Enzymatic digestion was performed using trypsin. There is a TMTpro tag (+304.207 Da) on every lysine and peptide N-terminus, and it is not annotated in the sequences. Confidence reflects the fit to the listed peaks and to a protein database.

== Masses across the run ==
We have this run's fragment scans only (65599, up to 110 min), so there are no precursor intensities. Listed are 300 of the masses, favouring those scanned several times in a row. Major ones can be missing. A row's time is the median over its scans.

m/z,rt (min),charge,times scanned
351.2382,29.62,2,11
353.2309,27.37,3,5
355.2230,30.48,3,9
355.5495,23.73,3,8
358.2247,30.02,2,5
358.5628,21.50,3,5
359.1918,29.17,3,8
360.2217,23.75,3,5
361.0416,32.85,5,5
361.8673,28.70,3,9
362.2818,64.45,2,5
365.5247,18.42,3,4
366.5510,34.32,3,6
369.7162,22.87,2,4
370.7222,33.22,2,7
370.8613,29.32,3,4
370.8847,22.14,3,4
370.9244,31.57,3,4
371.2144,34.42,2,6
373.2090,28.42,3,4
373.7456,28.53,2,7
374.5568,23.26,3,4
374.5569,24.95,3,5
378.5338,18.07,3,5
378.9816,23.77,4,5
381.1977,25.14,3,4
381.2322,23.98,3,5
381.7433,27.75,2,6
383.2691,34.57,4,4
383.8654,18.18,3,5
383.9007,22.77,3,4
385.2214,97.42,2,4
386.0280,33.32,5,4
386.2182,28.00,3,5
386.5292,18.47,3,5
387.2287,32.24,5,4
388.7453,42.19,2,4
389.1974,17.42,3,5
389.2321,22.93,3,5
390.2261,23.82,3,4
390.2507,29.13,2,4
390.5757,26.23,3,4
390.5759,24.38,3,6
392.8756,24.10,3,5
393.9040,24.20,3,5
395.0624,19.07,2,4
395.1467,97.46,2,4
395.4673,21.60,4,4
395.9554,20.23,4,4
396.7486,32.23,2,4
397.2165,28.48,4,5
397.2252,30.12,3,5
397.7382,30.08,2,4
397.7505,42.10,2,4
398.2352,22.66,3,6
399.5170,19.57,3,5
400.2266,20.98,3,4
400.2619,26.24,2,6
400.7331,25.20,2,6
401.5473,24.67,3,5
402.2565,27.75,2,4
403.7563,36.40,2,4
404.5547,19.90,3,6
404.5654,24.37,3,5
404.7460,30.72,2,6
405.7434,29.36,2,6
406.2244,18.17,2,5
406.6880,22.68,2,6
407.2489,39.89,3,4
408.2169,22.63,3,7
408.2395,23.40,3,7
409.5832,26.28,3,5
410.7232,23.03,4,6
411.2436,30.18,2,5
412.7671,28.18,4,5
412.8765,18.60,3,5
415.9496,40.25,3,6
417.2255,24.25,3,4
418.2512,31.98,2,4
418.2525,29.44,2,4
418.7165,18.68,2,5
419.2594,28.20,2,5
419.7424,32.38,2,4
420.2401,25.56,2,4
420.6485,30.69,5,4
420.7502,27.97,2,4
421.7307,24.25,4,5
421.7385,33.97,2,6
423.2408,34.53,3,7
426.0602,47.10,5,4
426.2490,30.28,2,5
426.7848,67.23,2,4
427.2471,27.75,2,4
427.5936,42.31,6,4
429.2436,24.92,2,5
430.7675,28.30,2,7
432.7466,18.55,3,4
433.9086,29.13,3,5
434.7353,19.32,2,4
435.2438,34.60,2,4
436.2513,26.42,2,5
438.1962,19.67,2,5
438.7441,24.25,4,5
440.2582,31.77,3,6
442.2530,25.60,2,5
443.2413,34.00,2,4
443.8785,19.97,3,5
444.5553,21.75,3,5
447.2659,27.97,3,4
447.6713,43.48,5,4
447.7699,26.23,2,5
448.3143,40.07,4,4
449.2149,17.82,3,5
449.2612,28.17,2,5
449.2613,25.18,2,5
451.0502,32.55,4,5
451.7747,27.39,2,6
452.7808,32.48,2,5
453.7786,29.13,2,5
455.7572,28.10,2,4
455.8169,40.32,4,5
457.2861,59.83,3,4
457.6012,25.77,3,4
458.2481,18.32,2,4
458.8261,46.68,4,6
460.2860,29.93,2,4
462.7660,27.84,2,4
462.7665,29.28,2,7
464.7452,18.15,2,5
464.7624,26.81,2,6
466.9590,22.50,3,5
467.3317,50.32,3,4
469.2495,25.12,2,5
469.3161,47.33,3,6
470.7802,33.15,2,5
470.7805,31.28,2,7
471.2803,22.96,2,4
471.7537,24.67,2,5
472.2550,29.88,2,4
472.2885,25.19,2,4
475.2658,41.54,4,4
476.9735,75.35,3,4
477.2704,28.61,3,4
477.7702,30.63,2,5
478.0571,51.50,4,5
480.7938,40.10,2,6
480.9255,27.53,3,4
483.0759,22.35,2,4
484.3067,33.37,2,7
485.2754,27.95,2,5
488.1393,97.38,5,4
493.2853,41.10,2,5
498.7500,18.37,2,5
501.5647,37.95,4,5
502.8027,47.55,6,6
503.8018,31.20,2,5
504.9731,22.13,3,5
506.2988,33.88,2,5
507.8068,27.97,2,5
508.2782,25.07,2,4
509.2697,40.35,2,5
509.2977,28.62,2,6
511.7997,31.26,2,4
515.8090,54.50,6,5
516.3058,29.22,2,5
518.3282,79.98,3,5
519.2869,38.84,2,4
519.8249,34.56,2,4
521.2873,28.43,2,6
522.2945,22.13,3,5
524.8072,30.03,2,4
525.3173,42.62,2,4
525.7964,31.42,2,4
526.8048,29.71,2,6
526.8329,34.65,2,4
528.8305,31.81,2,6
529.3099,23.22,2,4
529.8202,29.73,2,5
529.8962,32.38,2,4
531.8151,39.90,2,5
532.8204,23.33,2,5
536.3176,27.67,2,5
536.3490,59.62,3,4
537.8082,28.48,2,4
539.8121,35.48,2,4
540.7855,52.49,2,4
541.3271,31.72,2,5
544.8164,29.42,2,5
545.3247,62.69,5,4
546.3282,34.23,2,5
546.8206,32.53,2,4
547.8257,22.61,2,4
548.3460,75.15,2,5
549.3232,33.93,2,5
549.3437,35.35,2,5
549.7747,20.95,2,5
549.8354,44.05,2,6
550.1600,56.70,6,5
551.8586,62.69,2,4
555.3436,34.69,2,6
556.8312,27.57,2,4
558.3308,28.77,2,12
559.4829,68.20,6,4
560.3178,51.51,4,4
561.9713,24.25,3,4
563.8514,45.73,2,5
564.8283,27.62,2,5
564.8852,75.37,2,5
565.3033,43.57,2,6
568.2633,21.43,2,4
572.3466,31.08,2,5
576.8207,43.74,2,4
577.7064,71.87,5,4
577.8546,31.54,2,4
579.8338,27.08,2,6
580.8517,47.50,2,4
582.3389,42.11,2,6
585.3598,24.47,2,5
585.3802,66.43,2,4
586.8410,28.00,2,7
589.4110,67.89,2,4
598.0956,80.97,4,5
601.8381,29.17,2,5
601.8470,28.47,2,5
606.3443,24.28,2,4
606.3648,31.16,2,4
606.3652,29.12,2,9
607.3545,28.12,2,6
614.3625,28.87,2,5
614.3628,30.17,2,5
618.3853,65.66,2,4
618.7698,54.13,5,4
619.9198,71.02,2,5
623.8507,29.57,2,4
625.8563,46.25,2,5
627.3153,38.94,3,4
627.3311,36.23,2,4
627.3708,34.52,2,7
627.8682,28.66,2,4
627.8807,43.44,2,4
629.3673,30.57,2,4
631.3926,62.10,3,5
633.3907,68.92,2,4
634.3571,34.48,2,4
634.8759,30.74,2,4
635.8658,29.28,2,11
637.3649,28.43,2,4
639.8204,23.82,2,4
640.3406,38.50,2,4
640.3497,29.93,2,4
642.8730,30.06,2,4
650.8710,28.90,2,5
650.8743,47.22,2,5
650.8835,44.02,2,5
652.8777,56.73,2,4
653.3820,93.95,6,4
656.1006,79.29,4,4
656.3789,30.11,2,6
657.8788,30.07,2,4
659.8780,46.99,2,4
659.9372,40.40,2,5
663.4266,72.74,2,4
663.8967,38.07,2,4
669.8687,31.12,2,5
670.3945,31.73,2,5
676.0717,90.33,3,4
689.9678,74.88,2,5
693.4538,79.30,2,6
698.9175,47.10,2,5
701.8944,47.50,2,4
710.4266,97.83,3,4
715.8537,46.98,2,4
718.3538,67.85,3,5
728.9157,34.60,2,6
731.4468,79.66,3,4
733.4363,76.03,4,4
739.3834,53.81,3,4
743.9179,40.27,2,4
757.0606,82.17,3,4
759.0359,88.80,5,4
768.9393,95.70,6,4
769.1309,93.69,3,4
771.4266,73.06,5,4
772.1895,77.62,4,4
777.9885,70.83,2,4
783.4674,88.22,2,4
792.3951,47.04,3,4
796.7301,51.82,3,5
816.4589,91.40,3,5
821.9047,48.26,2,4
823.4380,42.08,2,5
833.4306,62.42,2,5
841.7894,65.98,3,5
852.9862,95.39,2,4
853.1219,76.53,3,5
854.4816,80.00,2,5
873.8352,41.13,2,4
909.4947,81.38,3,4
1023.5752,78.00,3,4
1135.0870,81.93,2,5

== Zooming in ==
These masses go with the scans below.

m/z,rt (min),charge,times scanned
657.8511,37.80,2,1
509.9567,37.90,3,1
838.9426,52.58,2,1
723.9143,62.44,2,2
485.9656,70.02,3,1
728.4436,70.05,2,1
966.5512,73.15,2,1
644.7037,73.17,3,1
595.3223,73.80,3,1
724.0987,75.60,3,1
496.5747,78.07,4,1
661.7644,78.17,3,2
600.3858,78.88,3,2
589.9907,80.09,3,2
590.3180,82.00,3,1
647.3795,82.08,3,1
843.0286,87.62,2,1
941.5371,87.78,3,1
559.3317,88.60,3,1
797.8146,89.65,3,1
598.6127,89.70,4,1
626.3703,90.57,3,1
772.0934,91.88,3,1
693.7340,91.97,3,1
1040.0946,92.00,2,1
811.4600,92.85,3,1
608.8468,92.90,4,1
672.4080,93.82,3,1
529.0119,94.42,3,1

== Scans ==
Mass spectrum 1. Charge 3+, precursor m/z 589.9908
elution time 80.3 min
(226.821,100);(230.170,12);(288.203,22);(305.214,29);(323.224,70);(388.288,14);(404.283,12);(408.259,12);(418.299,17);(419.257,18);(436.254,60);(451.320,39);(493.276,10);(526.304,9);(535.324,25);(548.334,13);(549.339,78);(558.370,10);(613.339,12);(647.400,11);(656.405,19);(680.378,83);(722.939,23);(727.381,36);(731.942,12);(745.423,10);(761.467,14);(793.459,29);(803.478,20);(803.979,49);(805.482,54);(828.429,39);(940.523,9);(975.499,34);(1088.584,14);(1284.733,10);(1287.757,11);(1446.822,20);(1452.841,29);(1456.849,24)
Best candidate: MIMLFTNSHTIR [99%]
Peak identities: 288.203 [y2], 526.304 [y4], 613.339 [y5], 727.381 [y6], 828.429 [y7], 975.499 [y8], 1088.584 [y9], 436.254 [b1], 549.339 [b2], 680.378 [b3], 793.459 [b4], 940.523 [b5], 408.259 [a1], 305.214 [intact tag]

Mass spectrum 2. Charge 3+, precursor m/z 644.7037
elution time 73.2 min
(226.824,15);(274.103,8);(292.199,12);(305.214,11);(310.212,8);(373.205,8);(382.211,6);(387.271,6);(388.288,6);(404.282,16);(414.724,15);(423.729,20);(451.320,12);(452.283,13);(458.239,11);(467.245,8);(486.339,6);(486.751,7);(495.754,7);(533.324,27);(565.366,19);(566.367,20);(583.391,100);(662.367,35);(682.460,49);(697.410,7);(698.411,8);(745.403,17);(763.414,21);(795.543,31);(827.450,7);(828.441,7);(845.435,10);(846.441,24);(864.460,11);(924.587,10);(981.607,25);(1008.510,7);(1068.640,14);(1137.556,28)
Best candidate: VEETTSGEIVPVIVR [99%]
Peak identities: 387.271 [y3], 486.339 [y4], 583.391 [y5], 292.199 [y5(2+)], 682.460 [y6], 795.543 [y7], 924.587 [y8], 981.607 [y9], 1068.640 [y10], 404.282 [b1], 533.324 [b2], 662.367 [b3], 763.414 [b4], 864.460 [b5], 1008.510 [b7], 1137.556 [b8], 566.367 [y5-NH3], 745.403 [b4-H2O], 274.103 [internal-SGE], 310.212 [internal-IVP], 305.214 [intact tag]

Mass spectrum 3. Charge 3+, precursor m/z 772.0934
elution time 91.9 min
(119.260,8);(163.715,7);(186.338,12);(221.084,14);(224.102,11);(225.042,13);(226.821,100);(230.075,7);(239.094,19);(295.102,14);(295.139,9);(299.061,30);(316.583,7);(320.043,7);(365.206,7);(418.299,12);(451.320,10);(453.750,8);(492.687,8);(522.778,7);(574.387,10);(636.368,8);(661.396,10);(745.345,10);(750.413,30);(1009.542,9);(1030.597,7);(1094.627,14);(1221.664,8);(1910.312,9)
Best candidate: unknown

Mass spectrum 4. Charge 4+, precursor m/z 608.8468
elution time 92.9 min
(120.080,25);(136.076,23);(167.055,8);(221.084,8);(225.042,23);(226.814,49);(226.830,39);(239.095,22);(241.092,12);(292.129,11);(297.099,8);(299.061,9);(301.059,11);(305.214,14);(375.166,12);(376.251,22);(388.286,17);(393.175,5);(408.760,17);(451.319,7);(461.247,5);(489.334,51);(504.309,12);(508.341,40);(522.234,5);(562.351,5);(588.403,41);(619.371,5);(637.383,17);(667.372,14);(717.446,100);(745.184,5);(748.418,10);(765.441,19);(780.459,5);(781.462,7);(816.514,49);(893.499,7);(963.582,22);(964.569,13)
Best candidate: ALVEVFYQTLAQQEKG [99%]
Peak identities: 508.341 [y2], 637.383 [y3], 765.441 [y4], 893.499 [y5], 376.251 [b1], 489.334 [b2], 588.403 [b3], 717.446 [b4], 816.514 [b5], 963.582 [b6], 619.371 [y3-H2O], 748.418 [y4-NH3], 292.129 [internal-YQ], 375.166 [internal-YQT-H2O], 393.175 [internal-YQT], 562.351 [internal-EK], 120.080 [Imm-F], 136.076 [Imm-Y], 305.214 [intact tag]

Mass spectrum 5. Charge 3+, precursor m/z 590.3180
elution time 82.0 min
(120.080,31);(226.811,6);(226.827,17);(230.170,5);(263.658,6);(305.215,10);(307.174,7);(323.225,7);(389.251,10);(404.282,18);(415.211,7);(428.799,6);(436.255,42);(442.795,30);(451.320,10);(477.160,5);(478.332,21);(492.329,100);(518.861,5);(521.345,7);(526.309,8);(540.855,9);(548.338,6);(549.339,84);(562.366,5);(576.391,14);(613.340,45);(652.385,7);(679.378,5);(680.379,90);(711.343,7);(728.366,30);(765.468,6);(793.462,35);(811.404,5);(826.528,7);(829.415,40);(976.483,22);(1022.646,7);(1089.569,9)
Relative to scan 1, this peptide measures about 0.98 Da heavier. Recurring here: scan 1's b1, b2, b3, b4, y4 and y5. Moved by the same mass: that scan's y6 to 728.366, y7 to 829.415, y8 to 976.483, y9 to 1089.569.
Best candidate: MIMLFTN[+0.9840]SHTIR [99%]
Peak identities: 389.251 [y3], 526.309 [y4], 263.658 [y4(2+)], 613.340 [y5], 307.174 [y5(2+)], 728.366 [y6], 829.415 [y7], 415.211 [y7(2+)], 976.483 [y8], 1089.569 [y9], 436.255 [b1], 549.339 [b2], 680.379 [b3], 793.462 [b4], 711.343 [y6-NH3], 811.404 [y7-H2O], 521.345 [a2], 652.385 [a3], 765.468 [a4], 120.080 [Imm-F], 305.215 [intact tag]

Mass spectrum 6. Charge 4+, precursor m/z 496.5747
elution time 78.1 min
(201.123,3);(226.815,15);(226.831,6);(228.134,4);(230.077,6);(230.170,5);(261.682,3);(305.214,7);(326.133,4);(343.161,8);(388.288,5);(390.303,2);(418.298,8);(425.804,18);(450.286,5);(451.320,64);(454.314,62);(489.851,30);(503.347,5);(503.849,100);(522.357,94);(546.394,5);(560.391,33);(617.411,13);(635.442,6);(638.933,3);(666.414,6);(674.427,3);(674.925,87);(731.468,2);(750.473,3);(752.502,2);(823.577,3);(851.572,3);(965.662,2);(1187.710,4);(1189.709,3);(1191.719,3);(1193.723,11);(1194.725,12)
Best candidate: LKGVLNDLAK [99%]
Peak identities: 451.320 [y1], 522.357 [y2], 261.682 [y2(2+)], 635.442 [y3], 750.473 [y4], 418.298 [b1], 425.804 [b2(2+)], 454.314 [b3(2+)], 503.849 [b4(2+)], 560.391 [b5(2+)], 617.411 [b6(2+)], 674.925 [b7(2+)], 731.468 [b8(2+)], 666.414 [b7-NH3(2+)], 390.303 [a1], 228.134 [internal-LN], 230.077 [internal-ND], 343.161 [internal-LND], 305.214 [intact tag]

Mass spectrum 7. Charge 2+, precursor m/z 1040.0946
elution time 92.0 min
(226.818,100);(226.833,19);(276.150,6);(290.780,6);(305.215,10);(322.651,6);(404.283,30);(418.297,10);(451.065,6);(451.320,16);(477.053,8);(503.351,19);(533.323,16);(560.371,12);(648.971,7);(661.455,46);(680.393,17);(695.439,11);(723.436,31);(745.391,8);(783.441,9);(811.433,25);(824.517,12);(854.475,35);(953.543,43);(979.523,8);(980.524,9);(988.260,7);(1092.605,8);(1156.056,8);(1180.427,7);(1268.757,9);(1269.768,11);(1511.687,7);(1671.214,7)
Best candidate: LDFMPALYYPIK [65%]; else LDFMPALYYPLK [35%]
I/L variants: identical fragment masses.
Peak identities for the leading candidate: 451.320 [y1], 661.455 [y3], 824.517 [y4], 1268.757 [y8], 418.297 [b1], 533.323 [b2], 680.393 [b3], 811.433 [b4], 979.523 [b6], 1092.605 [b7], 783.441 [a4], 305.215 [intact tag], 980.524 [b6 iso1], 1269.768 [y8 iso1]

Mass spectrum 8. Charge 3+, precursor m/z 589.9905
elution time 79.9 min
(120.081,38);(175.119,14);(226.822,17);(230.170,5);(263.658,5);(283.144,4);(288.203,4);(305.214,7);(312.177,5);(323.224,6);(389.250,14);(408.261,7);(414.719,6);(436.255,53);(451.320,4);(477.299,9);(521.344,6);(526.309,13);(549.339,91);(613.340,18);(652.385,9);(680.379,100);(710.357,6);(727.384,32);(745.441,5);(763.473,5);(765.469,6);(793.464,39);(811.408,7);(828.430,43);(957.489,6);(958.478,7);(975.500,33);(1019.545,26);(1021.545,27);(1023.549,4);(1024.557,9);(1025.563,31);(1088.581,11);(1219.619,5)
Same precursor as scan 1 and at about the same time. Recurring here: that scan's b4, y2, y4, y5, y6, y7, y8 and y9.
Best candidate: MIMLFTNSHTIR [99%]
Peak identities: 175.119 [y1], 288.203 [y2], 389.250 [y3], 526.309 [y4], 263.658 [y4(2+)], 613.340 [y5], 727.384 [y6], 828.430 [y7], 414.719 [y7(2+)], 975.500 [y8], 1088.581 [y9], 1219.619 [y10], 436.255 [b1], 549.339 [b2], 680.379 [b3], 793.464 [b4], 710.357 [y6-NH3], 811.408 [y7-NH3], 957.489 [y8-H2O], 958.478 [y8-NH3], 408.261 [a1], 521.344 [a2], 652.385 [a3], 765.469 [a4], 120.081 [Imm-F], 305.214 [intact tag]

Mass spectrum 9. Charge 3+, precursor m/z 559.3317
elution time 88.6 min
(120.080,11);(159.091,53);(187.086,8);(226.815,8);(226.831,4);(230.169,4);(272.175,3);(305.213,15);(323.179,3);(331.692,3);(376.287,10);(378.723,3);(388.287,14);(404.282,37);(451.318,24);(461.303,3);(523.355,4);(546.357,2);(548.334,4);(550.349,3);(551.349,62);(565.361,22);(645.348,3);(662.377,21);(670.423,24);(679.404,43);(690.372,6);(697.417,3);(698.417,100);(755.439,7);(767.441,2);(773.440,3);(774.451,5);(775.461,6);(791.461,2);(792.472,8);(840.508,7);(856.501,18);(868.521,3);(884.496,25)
Best candidate: VFFWINNK [99%]
Peak identities: 451.318 [y1], 565.361 [y2], 679.404 [y3], 404.282 [b1], 551.349 [b2], 698.417 [b3], 884.496 [b4], 548.334 [y2-NH3], 662.377 [y3-NH3], 331.692 [y3-NH3(2+)], 775.461 [y4-NH3], 376.287 [a1], 523.355 [a2], 670.423 [a3], 856.501 [a4], 120.080 [Imm-F], 159.091 [Imm-W], 305.213 [intact tag]

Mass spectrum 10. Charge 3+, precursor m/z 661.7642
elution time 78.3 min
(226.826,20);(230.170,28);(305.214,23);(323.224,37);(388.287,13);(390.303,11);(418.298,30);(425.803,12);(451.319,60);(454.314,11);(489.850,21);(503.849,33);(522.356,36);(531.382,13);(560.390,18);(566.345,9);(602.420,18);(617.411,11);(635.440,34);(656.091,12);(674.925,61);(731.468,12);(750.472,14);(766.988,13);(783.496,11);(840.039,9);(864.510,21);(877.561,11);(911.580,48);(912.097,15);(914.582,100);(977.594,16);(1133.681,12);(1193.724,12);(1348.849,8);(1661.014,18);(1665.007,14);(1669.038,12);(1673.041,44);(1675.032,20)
The same neutral mass as scan 6, at another charge and at about the same time. The peaks in common include that scan's b5(2+), b6(2+), b7(2+), b8(2+), y1, y2, y3 and y4.
Best candidate: LKGVLNDLAK [99%]
Peak identities: 451.319 [y1], 522.356 [y2], 635.440 [y3], 750.472 [y4], 864.510 [y5], 977.594 [y6], 1133.681 [y8], 783.496 [y9(2+)], 418.298 [b1], 425.803 [b2(2+)], 454.314 [b3(2+)], 503.849 [b4(2+)], 560.390 [b5(2+)], 617.411 [b6(2+)], 1348.849 [b7], 674.925 [b7(2+)], 731.468 [b8(2+)], 766.988 [b9(2+)], 390.303 [a1], 656.091 [precursor-NH3(3+)], 305.214 [intact tag]

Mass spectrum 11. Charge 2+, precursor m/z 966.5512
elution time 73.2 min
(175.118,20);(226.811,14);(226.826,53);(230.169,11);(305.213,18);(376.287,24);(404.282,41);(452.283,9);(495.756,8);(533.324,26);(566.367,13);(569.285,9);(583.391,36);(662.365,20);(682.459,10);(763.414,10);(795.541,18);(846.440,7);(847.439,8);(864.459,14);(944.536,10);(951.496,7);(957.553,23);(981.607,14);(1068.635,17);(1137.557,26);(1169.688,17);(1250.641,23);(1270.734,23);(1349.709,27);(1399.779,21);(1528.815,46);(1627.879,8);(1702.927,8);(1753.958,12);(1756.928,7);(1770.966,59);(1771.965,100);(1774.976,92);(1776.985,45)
The same neutral mass as scan 2, at another charge and at about the same time. The peaks in common include that scan's b4, b5, b8, y5, y6, y7, y9 and y10.
Best candidate: VEETTSGEIVPVIVR [99%]
Peak identities: 175.118 [y1], 583.391 [y5], 682.459 [y6], 795.541 [y7], 981.607 [y9], 1068.635 [y10], 1169.688 [y11], 1270.734 [y12], 1399.779 [y13], 1528.815 [y14], 404.282 [b1], 533.324 [b2], 662.365 [b3], 763.414 [b4], 864.459 [b5], 951.496 [b6], 1137.557 [b8], 1250.641 [b9], 1349.709 [b10], 566.367 [y5-NH3], 376.287 [a1], 957.553 [precursor-H2O(2+)], 305.213 [intact tag]

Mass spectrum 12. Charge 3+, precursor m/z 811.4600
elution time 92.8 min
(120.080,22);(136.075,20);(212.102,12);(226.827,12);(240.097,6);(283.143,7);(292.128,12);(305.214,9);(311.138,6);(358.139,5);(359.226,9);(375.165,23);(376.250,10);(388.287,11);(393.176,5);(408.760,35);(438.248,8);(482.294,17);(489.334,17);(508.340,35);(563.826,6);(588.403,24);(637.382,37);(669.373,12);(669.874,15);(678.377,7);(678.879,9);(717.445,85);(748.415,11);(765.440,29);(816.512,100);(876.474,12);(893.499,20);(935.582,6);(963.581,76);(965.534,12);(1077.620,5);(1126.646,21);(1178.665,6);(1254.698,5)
The same neutral mass as scan 4, at another charge and at about the same time. Recurring here: that scan's b3, b4, b5, b6, y2, y3, y4 and y5.
Best candidate: ALVEVFYQTLAQQEKG [99%]
Peak identities: 508.340 [y2], 637.382 [y3], 765.440 [y4], 893.499 [y5], 1077.620 [y7], 1178.665 [y8], 376.250 [b1], 489.334 [b2], 588.403 [b3], 717.445 [b4], 816.512 [b5], 963.581 [b6], 1126.646 [b7], 1254.698 [b8], 748.415 [y4-NH3], 876.474 [y5-NH3], 438.248 [y5-H2O(2+)], 935.582 [a6], 283.143 [internal-FY-CO], 292.128 [internal-YQ], 311.138 [internal-FY], 375.165 [internal-YQT-H2O], 393.176 [internal-YQT], 120.080 [Imm-F], 136.075 [Imm-Y], 305.214 [intact tag]

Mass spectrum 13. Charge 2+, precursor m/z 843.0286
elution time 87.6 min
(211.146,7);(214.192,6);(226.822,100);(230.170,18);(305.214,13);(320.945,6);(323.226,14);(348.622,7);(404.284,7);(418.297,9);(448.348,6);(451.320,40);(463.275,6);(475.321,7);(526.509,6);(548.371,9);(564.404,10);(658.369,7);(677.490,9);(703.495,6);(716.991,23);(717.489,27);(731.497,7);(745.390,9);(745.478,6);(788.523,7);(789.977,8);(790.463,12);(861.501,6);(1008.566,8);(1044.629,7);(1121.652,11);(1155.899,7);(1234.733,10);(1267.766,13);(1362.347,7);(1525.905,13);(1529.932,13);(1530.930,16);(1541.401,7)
Best candidate: LGLSDAFLIK [99%]
Peak identities: 451.320 [y1], 564.404 [y2], 677.490 [y3], 1267.766 [y9], 418.297 [b1], 475.321 [b2], 790.463 [b5], 861.501 [b6], 1008.566 [b7], 1121.652 [b8], 1234.733 [b9], 305.214 [intact tag]

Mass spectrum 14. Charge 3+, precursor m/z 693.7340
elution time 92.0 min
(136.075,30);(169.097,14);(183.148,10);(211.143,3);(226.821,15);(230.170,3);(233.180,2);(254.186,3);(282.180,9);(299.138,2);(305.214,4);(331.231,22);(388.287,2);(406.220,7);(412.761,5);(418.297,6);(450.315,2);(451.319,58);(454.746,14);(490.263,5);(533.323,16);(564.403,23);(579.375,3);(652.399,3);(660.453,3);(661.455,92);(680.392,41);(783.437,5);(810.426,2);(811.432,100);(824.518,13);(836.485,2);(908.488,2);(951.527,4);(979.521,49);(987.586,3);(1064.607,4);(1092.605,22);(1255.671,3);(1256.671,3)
Best candidate: LDFMPALYYPIK [65%]; else LDFMPALYYPLK [35%]
I/L variants: identical fragment masses.
Peak identities for the leading candidate: 451.319 [y1], 564.403 [y2], 661.455 [y3], 331.231 [y3(2+)], 824.518 [y4], 412.761 [y4(2+)], 987.586 [y5], 418.297 [b1], 533.323 [b2], 680.392 [b3], 811.432 [b4], 908.488 [b5], 979.521 [b6], 1092.605 [b7], 1255.671 [b8], 652.399 [a3], 783.437 [a4], 951.527 [a6], 1064.607 [a7], 169.097 [internal-PA], 183.148 [internal-PI-CO], 211.143 [internal-PI], 282.180 [internal-PAL], 136.075 [Imm-Y], 305.214 [intact tag], 1256.671 [b8 iso1]

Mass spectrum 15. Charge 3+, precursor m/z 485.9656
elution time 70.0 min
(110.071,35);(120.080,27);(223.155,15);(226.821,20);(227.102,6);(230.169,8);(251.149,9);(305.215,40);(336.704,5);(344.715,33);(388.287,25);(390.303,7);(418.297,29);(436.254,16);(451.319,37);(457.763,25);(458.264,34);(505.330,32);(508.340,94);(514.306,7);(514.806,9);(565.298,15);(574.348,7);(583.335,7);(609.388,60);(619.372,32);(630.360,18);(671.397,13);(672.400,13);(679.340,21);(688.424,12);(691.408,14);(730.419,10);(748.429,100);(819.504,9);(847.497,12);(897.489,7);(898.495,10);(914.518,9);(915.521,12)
Best candidate: LSWGVTGK [99%]
Peak identities: 451.319 [y1], 508.340 [y2], 609.388 [y3], 418.297 [b1], 505.330 [b2], 691.408 [b3], 748.429 [b4], 847.497 [b5], 730.419 [b4-H2O], 390.303 [a1], 819.504 [a5], 305.215 [intact tag]

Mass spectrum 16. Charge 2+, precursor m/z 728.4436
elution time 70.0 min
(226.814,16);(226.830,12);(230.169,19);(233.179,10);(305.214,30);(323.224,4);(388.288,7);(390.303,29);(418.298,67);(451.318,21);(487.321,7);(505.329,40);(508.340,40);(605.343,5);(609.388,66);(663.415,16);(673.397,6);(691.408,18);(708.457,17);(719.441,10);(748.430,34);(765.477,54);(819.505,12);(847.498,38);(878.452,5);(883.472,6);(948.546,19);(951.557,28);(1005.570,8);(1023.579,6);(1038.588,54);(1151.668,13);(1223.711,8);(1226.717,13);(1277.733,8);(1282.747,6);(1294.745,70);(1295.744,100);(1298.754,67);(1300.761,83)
Same neutral mass as scan 15, at another charge and at about the same time. Recurring here: scan 15's b1, b2, b3, b4, b5, y1, y2 and y3.
Best candidate: LSWGVTGK [99%]
Peak identities: 451.318 [y1], 508.340 [y2], 609.388 [y3], 708.457 [y4], 765.477 [y5], 951.557 [y6], 1038.588 [y7], 418.298 [b1], 505.329 [b2], 691.408 [b3], 748.430 [b4], 847.498 [b5], 948.546 [b6], 1005.570 [b7], 487.321 [b2-H2O], 673.397 [b3-H2O], 390.303 [a1], 663.415 [a3], 819.505 [a5], 719.441 [precursor-H2O(2+)], 305.214 [intact tag]

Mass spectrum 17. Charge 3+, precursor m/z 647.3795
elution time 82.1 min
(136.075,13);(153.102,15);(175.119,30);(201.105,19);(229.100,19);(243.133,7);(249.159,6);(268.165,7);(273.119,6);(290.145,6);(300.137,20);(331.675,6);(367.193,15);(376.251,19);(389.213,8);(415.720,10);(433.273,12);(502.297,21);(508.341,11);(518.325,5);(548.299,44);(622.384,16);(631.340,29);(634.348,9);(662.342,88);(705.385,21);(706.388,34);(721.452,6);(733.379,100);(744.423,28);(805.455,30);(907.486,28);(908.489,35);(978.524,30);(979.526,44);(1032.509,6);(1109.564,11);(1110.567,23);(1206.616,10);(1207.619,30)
Best candidate: NVMGVPAVFVNGK [90%]
Peak identities: 508.341 [y2], 622.384 [y3], 721.452 [y4], 518.325 [b2], 706.388 [b4], 805.455 [b5]

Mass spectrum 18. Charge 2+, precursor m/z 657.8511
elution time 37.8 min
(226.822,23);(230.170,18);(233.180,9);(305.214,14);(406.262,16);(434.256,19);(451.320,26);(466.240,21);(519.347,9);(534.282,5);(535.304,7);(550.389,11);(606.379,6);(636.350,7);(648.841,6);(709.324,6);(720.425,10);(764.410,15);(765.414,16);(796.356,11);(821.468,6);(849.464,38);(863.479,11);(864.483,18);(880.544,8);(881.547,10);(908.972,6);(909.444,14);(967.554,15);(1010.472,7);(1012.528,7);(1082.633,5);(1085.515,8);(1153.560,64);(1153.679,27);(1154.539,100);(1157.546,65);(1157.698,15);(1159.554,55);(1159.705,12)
Best candidate: TLSGGEYQR [99%]
Peak identities: 466.240 [y3], 709.324 [y6], 796.356 [y7], 909.444 [y8], 406.262 [b1], 519.347 [b2], 606.379 [b3], 720.425 [b5], 849.464 [b6], 1012.528 [b7], 821.468 [a6], 648.841 [precursor-H2O(2+)], 305.214 [intact tag]

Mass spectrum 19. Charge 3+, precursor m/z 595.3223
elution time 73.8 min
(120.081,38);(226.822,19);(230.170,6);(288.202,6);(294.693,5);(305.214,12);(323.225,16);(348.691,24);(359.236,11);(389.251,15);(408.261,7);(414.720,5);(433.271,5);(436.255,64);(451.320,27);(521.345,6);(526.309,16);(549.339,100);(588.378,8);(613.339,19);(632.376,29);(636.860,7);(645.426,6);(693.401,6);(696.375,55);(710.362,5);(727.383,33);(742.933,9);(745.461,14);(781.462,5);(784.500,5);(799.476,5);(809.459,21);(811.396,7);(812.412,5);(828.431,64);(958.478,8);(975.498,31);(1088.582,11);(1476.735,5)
Relative to scan 1, the neutral mass is about 15.99 Da heavier. The peaks in common include scan 1's b2, y2, y4, y5, y6, y7, y8 and y9. Moved by the same mass: scan 1's b3 to 696.375, b4 to 809.459.
Best candidate: MIM[+15.9949]LFTNSHTIR [99%]
Peak identities: 288.202 [y2], 389.251 [y3], 526.309 [y4], 613.339 [y5], 727.383 [y6], 828.431 [y7], 414.720 [y7(2+)], 975.498 [y8], 1088.582 [y9], 436.255 [b1], 549.339 [b2], 696.375 [b3], 809.459 [b4], 710.362 [y6-NH3], 811.396 [y7-NH3], 958.478 [y8-NH3], 632.376 [b3-CH4SO], 745.461 [b4-CH4SO], 408.261 [a1], 521.345 [a2], 781.462 [a4], 120.081 [Imm-F], 305.214 [intact tag]

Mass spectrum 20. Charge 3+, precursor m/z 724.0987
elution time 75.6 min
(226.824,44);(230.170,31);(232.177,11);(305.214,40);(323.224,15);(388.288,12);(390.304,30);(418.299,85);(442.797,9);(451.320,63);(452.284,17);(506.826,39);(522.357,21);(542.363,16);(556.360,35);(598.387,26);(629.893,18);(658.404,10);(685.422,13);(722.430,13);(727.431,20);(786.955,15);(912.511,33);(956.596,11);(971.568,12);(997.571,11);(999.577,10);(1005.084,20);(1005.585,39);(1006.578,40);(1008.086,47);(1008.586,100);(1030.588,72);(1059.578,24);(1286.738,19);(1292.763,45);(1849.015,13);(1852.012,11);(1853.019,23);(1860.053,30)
Best candidate: FKQVFGQEFK [99%]
Peak identities: 451.320 [y1], 598.387 [y2], 727.431 [y3], 912.511 [y5], 1059.578 [y6], 452.284 [b1], 442.797 [b2(2+)], 506.826 [b3(2+)], 556.360 [b4(2+)], 629.893 [b5(2+)], 658.404 [b6(2+)], 722.430 [b7(2+)], 786.955 [b8(2+)], 305.214 [intact tag]

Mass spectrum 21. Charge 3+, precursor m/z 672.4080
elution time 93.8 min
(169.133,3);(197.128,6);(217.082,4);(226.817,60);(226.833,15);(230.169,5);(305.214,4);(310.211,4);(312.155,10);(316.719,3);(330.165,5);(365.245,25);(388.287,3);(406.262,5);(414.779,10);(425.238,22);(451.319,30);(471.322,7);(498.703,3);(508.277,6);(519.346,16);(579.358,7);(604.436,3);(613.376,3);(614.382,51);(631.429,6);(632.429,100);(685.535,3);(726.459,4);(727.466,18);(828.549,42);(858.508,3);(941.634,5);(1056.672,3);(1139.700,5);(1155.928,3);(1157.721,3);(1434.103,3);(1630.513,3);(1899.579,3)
Best candidate: TLLPVLDTMLYK [99%]
Peak identities: 451.319 [y1], 614.382 [y2], 727.466 [y3], 858.508 [y4], 406.262 [b1], 519.346 [b2], 632.429 [b3], 828.549 [b5], 941.634 [b6], 1139.700 [b8-H2O], 604.436 [a3], 169.133 [internal-PV-CO], 197.128 [internal-PV], 217.082 [internal-DT], 310.211 [internal-LPV], 312.155 [internal-LDT-H2O], 330.165 [internal-LDT], 425.238 [internal-PVLD], 305.214 [intact tag]

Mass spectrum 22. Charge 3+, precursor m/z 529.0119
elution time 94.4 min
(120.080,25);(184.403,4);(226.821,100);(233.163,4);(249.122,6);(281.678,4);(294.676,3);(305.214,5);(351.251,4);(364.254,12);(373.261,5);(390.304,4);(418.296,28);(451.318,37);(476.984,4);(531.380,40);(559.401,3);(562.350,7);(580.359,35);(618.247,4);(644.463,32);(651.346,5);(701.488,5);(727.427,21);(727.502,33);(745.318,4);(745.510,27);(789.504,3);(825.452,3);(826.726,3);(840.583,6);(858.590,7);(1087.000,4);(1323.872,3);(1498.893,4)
Best candidate: LLLTLFEK [99%]
Peak identities: 451.318 [y1], 580.359 [y2], 727.427 [y3], 418.296 [b1], 531.380 [b2], 644.463 [b3], 745.510 [b4], 858.590 [b5], 562.350 [y2-H2O], 281.678 [y2-H2O(2+)], 727.502 [b4-H2O], 840.583 [b5-H2O], 390.304 [a1], 120.080 [Imm-F], 305.214 [intact tag]

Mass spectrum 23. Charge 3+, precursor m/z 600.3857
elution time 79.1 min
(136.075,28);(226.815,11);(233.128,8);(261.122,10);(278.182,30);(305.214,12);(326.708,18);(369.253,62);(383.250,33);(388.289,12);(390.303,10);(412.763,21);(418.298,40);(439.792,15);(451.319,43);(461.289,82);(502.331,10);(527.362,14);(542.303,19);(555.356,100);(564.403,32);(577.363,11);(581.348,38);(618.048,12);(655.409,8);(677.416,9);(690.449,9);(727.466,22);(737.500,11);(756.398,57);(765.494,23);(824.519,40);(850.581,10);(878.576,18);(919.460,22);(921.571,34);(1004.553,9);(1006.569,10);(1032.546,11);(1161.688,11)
Best candidate: LHPLLPPYIK [99%]
Peak identities: 451.319 [y1], 564.403 [y2], 727.466 [y3], 824.519 [y4], 412.763 [y4(2+)], 921.571 [y5], 461.289 [y5(2+)], 418.298 [b1], 555.356 [b2], 278.182 [b2(2+)], 326.708 [b3(2+)], 765.494 [b4], 383.250 [b4(2+)], 878.576 [b5], 439.792 [b5(2+)], 390.303 [a1], 527.362 [a2], 737.500 [a4], 850.581 [a5], 233.128 [internal-PY-CO], 261.122 [internal-PY], 136.075 [Imm-Y], 305.214 [intact tag]

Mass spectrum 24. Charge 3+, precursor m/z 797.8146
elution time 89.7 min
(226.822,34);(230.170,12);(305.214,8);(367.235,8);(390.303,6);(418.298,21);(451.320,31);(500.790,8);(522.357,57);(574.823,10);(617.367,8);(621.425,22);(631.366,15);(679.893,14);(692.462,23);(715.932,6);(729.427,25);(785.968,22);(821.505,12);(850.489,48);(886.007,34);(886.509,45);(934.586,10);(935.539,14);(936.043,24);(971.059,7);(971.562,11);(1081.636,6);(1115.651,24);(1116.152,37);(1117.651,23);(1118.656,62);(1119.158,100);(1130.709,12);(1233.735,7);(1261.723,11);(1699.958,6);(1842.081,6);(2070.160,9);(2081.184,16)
Best candidate: ISNIREMLPVLEAVAK [99%]
Peak identities: 451.320 [y1], 522.357 [y2], 621.425 [y3], 692.462 [y4], 821.505 [y5], 934.586 [y6], 1130.709 [y8], 418.298 [b1], 574.823 [b7(2+)], 1261.723 [b8], 631.366 [b8(2+)], 679.893 [b9(2+)], 729.427 [b10(2+)], 785.968 [b11(2+)], 1699.958 [b12], 850.489 [b12(2+)], 886.007 [b13(2+)], 935.539 [b14(2+)], 971.059 [b15(2+)], 500.790 [b6-NH3(2+)], 390.303 [a1], 1233.735 [a8], 305.214 [intact tag], 886.509 [b13(2+) iso1], 936.043 [b14(2+) iso1], 971.562 [b15(2+) iso1]

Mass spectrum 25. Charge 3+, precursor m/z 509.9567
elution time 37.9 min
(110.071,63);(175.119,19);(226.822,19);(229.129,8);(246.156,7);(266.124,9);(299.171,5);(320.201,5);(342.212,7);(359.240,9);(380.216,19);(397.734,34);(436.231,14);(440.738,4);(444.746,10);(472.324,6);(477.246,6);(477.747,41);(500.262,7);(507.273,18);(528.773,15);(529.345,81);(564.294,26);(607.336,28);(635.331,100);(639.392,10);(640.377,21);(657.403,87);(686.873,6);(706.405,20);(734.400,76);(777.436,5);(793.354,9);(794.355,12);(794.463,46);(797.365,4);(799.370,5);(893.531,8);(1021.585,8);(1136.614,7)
Best candidate: SDGAVHQGIIAR [99%]
Peak identities: 175.119 [y1], 246.156 [y2], 359.240 [y3], 472.324 [y4], 529.345 [y5], 657.403 [y6], 794.463 [y7], 397.734 [y7(2+)], 893.531 [y8], 1021.585 [y10], 1136.614 [y11], 507.273 [b2], 564.294 [b3], 635.331 [b4], 734.400 [b5], 436.231 [b6(2+)], 500.262 [b7(2+)], 528.773 [b8(2+)], 229.129 [y2-NH3], 342.212 [y3-NH3], 640.377 [y6-NH3], 777.436 [y7-NH3], 607.336 [a4], 706.405 [a5], 266.124 [internal-HQ], 299.171 [internal-QGI], 110.071 [Imm-H]

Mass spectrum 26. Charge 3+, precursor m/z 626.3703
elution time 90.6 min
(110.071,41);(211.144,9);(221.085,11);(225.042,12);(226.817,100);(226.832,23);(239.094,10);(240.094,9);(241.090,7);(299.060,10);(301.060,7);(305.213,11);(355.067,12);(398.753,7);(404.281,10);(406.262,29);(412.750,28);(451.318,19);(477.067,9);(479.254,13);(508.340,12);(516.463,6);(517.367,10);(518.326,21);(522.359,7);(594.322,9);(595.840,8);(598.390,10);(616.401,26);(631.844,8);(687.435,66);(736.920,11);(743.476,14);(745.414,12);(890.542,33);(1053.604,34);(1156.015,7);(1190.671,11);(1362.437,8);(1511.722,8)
Best candidate: TPLAHYFQLLLTR [99%]
Peak identities: 743.476 [y6], 890.542 [y7], 1053.604 [y8], 1190.671 [y9], 595.840 [y9(2+)], 406.262 [b1], 616.401 [b3], 687.435 [b4], 412.750 [b5(2+)], 631.844 [b8(2+)], 598.390 [b3-H2O], 211.144 [internal-PL], 110.071 [Imm-H], 305.213 [intact tag]

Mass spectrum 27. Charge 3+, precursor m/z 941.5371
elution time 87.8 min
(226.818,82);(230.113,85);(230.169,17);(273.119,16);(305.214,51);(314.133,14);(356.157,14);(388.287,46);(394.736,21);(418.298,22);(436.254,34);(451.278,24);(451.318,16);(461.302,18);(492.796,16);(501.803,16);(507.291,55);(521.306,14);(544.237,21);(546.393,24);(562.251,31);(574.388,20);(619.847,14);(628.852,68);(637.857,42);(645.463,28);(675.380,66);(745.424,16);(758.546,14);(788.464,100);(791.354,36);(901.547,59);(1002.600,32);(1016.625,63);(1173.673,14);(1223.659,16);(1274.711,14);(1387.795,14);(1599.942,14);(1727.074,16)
Best candidate: MAPALLTGNTIVIKPSEFTPN [99%]
Peak identities: 230.113 [y2], 791.354 [y7], 1223.659 [y8], 436.254 [b1], 507.291 [b2], 675.380 [b4], 788.464 [b5], 901.547 [b6], 1002.600 [b7], 1274.711 [b10], 1387.795 [b11], 1599.942 [b13], 1016.625 [b14(2+)], 314.133 [y3-NH3], 273.119 [internal-TGN], 546.393 [internal-IK], 562.251 [internal-PSEFT], 645.463 [internal-VIK], 758.546 [internal-IVIK], 305.214 [intact tag]

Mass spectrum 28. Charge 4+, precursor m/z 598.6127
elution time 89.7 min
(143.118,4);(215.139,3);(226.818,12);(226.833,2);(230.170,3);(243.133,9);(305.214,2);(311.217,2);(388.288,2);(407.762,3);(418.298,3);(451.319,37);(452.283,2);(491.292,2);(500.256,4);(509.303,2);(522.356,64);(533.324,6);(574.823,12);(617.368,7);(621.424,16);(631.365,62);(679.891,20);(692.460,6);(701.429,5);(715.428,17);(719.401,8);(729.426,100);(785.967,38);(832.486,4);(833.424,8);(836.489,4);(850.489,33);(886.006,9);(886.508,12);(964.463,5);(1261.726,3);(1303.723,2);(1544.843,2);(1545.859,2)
Same neutral mass as scan 24, in a different charge state and at about the same time. Recurring here: that scan's b10(2+), b11(2+), b12(2+), b13(2+), y1, y2, y3 and y4.
Best candidate: ISNIREMLPVLEAVAK [99%]
Peak identities: 451.319 [y1], 522.356 [y2], 621.424 [y3], 311.217 [y3(2+)], 692.460 [y4], 418.298 [b1], 509.303 [b6(2+)], 574.823 [b7(2+)], 1261.726 [b8], 631.365 [b8(2+)], 679.891 [b9(2+)], 729.426 [b10(2+)], 785.967 [b11(2+)], 850.489 [b12(2+)], 886.006 [b13(2+)], 715.428 [b4-NH3], 215.139 [internal-LE-CO], 243.133 [internal-LE], 305.214 [intact tag], 886.508 [b13(2+) iso1]
Probable second peptide in the scan: VEWLMGYLTSHR (3+), giving 500.256 [y4], 533.324 [b2], 719.401 [b3], 832.486 [b4], 833.424 [y7], 964.463 [y8]

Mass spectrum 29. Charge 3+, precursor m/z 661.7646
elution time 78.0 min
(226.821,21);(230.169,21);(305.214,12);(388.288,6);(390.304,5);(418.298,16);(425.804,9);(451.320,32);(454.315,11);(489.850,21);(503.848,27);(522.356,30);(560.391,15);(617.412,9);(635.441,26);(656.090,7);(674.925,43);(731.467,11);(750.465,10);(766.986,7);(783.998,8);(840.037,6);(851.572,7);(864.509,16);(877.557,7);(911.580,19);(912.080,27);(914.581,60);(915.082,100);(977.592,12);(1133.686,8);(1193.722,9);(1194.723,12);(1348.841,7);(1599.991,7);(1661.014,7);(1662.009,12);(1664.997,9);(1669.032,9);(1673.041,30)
Same precursor as scan 10 and at about the same time. Recurring here: scan 10's b9(2+), y1, y2, y3, y4, y5, y6 and y8.
Best candidate: LKGVLNDLAK [99%]
Peak identities: 451.320 [y1], 522.356 [y2], 635.441 [y3], 750.465 [y4], 864.509 [y5], 977.592 [y6], 1133.686 [y8], 418.298 [b1], 425.804 [b2(2+)], 454.315 [b3(2+)], 503.848 [b4(2+)], 560.391 [b5(2+)], 617.412 [b6(2+)], 1348.841 [b7], 674.925 [b7(2+)], 731.467 [b8(2+)], 766.986 [b9(2+)], 390.304 [a1], 656.090 [precursor-NH3(3+)], 305.214 [intact tag]

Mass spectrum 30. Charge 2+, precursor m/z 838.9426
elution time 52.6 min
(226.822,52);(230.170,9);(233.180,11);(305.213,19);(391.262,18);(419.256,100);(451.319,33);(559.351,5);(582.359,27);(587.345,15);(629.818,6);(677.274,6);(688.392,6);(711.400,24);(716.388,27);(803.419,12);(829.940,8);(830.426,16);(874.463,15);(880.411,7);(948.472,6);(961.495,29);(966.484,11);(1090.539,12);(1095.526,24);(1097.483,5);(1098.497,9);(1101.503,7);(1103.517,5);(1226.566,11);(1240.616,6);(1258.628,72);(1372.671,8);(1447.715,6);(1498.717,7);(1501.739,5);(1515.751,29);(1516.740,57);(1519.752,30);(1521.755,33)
Best candidate: NPAESYEMK [99%]
Peak identities: 451.319 [y1], 582.359 [y2], 711.400 [y3], 874.463 [y4], 961.495 [y5], 1090.539 [y6], 1258.628 [y8], 629.818 [y8(2+)], 419.256 [b1], 587.345 [b3], 716.388 [b4], 803.419 [b5], 966.484 [b6], 1095.526 [b7], 1226.566 [b8], 1240.616 [y8-H2O], 948.472 [b6-H2O], 391.262 [a1], 559.351 [a3], 688.392 [a4], 829.940 [precursor-H2O(2+)], 830.426 [precursor-NH3(2+)], 677.274 [internal-PAESYE], 305.213 [intact tag]

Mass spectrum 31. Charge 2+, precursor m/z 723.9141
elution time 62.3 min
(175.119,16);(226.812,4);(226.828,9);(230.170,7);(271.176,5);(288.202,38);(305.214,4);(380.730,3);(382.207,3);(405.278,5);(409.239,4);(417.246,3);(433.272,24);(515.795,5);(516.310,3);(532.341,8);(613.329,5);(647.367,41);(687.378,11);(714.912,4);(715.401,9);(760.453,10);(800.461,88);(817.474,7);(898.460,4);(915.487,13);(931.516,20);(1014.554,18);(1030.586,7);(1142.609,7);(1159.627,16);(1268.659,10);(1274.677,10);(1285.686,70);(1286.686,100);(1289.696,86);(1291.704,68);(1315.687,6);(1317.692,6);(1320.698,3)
Best candidate: QVDIGNVELR [99%]
Peak identities: 175.119 [y1], 288.202 [y2], 417.246 [y3], 516.310 [y4], 687.378 [y6], 800.461 [y7], 915.487 [y8], 1014.554 [y9], 433.272 [b1], 532.341 [b2], 647.367 [b3], 760.453 [b4], 817.474 [b5], 931.516 [b6], 1030.586 [b7], 1159.627 [b8], 271.176 [y2-NH3], 613.329 [y5-NH3], 898.460 [y8-NH3], 1142.609 [b8-NH3], 405.278 [a1], 714.912 [precursor-H2O(2+)], 715.401 [precursor-NH3(2+)], 305.214 [intact tag]

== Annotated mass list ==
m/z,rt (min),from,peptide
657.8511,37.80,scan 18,TLSGGEYQR
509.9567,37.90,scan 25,SDGAVHQGIIAR
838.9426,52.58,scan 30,NPAESYEMK
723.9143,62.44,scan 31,QVDIGNVELR
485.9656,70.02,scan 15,LSWGVTGK
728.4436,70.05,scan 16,LSWGVTGK
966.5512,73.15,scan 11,VEETTSGEIVPVIVR
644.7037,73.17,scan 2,VEETTSGEIVPVIVR
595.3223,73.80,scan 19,MIM[+15.9949]LFTNSHTIR
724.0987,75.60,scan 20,FKQVFGQEFK
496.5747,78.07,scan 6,LKGVLNDLAK
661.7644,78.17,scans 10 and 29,LKGVLNDLAK
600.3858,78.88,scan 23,LHPLLPPYIK
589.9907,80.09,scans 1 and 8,MIMLFTNSHTIR
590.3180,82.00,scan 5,MIMLFTN[+0.9840]SHTIR
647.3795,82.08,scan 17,NVMGVPAVFVNGK
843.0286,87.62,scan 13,LGLSDAFLIK
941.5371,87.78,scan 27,MAPALLTGNTIVIKPSEFTPN
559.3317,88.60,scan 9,VFFWINNK
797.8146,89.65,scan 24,ISNIREMLPVLEAVAK
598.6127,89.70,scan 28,ISNIREMLPVLEAVAK
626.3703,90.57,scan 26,TPLAHYFQLLLTR
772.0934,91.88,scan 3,not assigned
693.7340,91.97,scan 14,LDFMPALYYPIK (I or L uncertain)
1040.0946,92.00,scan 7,LDFMPALYYPIK (I or L uncertain)
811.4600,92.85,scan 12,ALVEVFYQTLAQQEKG
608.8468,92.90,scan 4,ALVEVFYQTLAQQEKG
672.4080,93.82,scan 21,TLLPVLDTMLYK
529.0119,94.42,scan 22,LLLTLFEK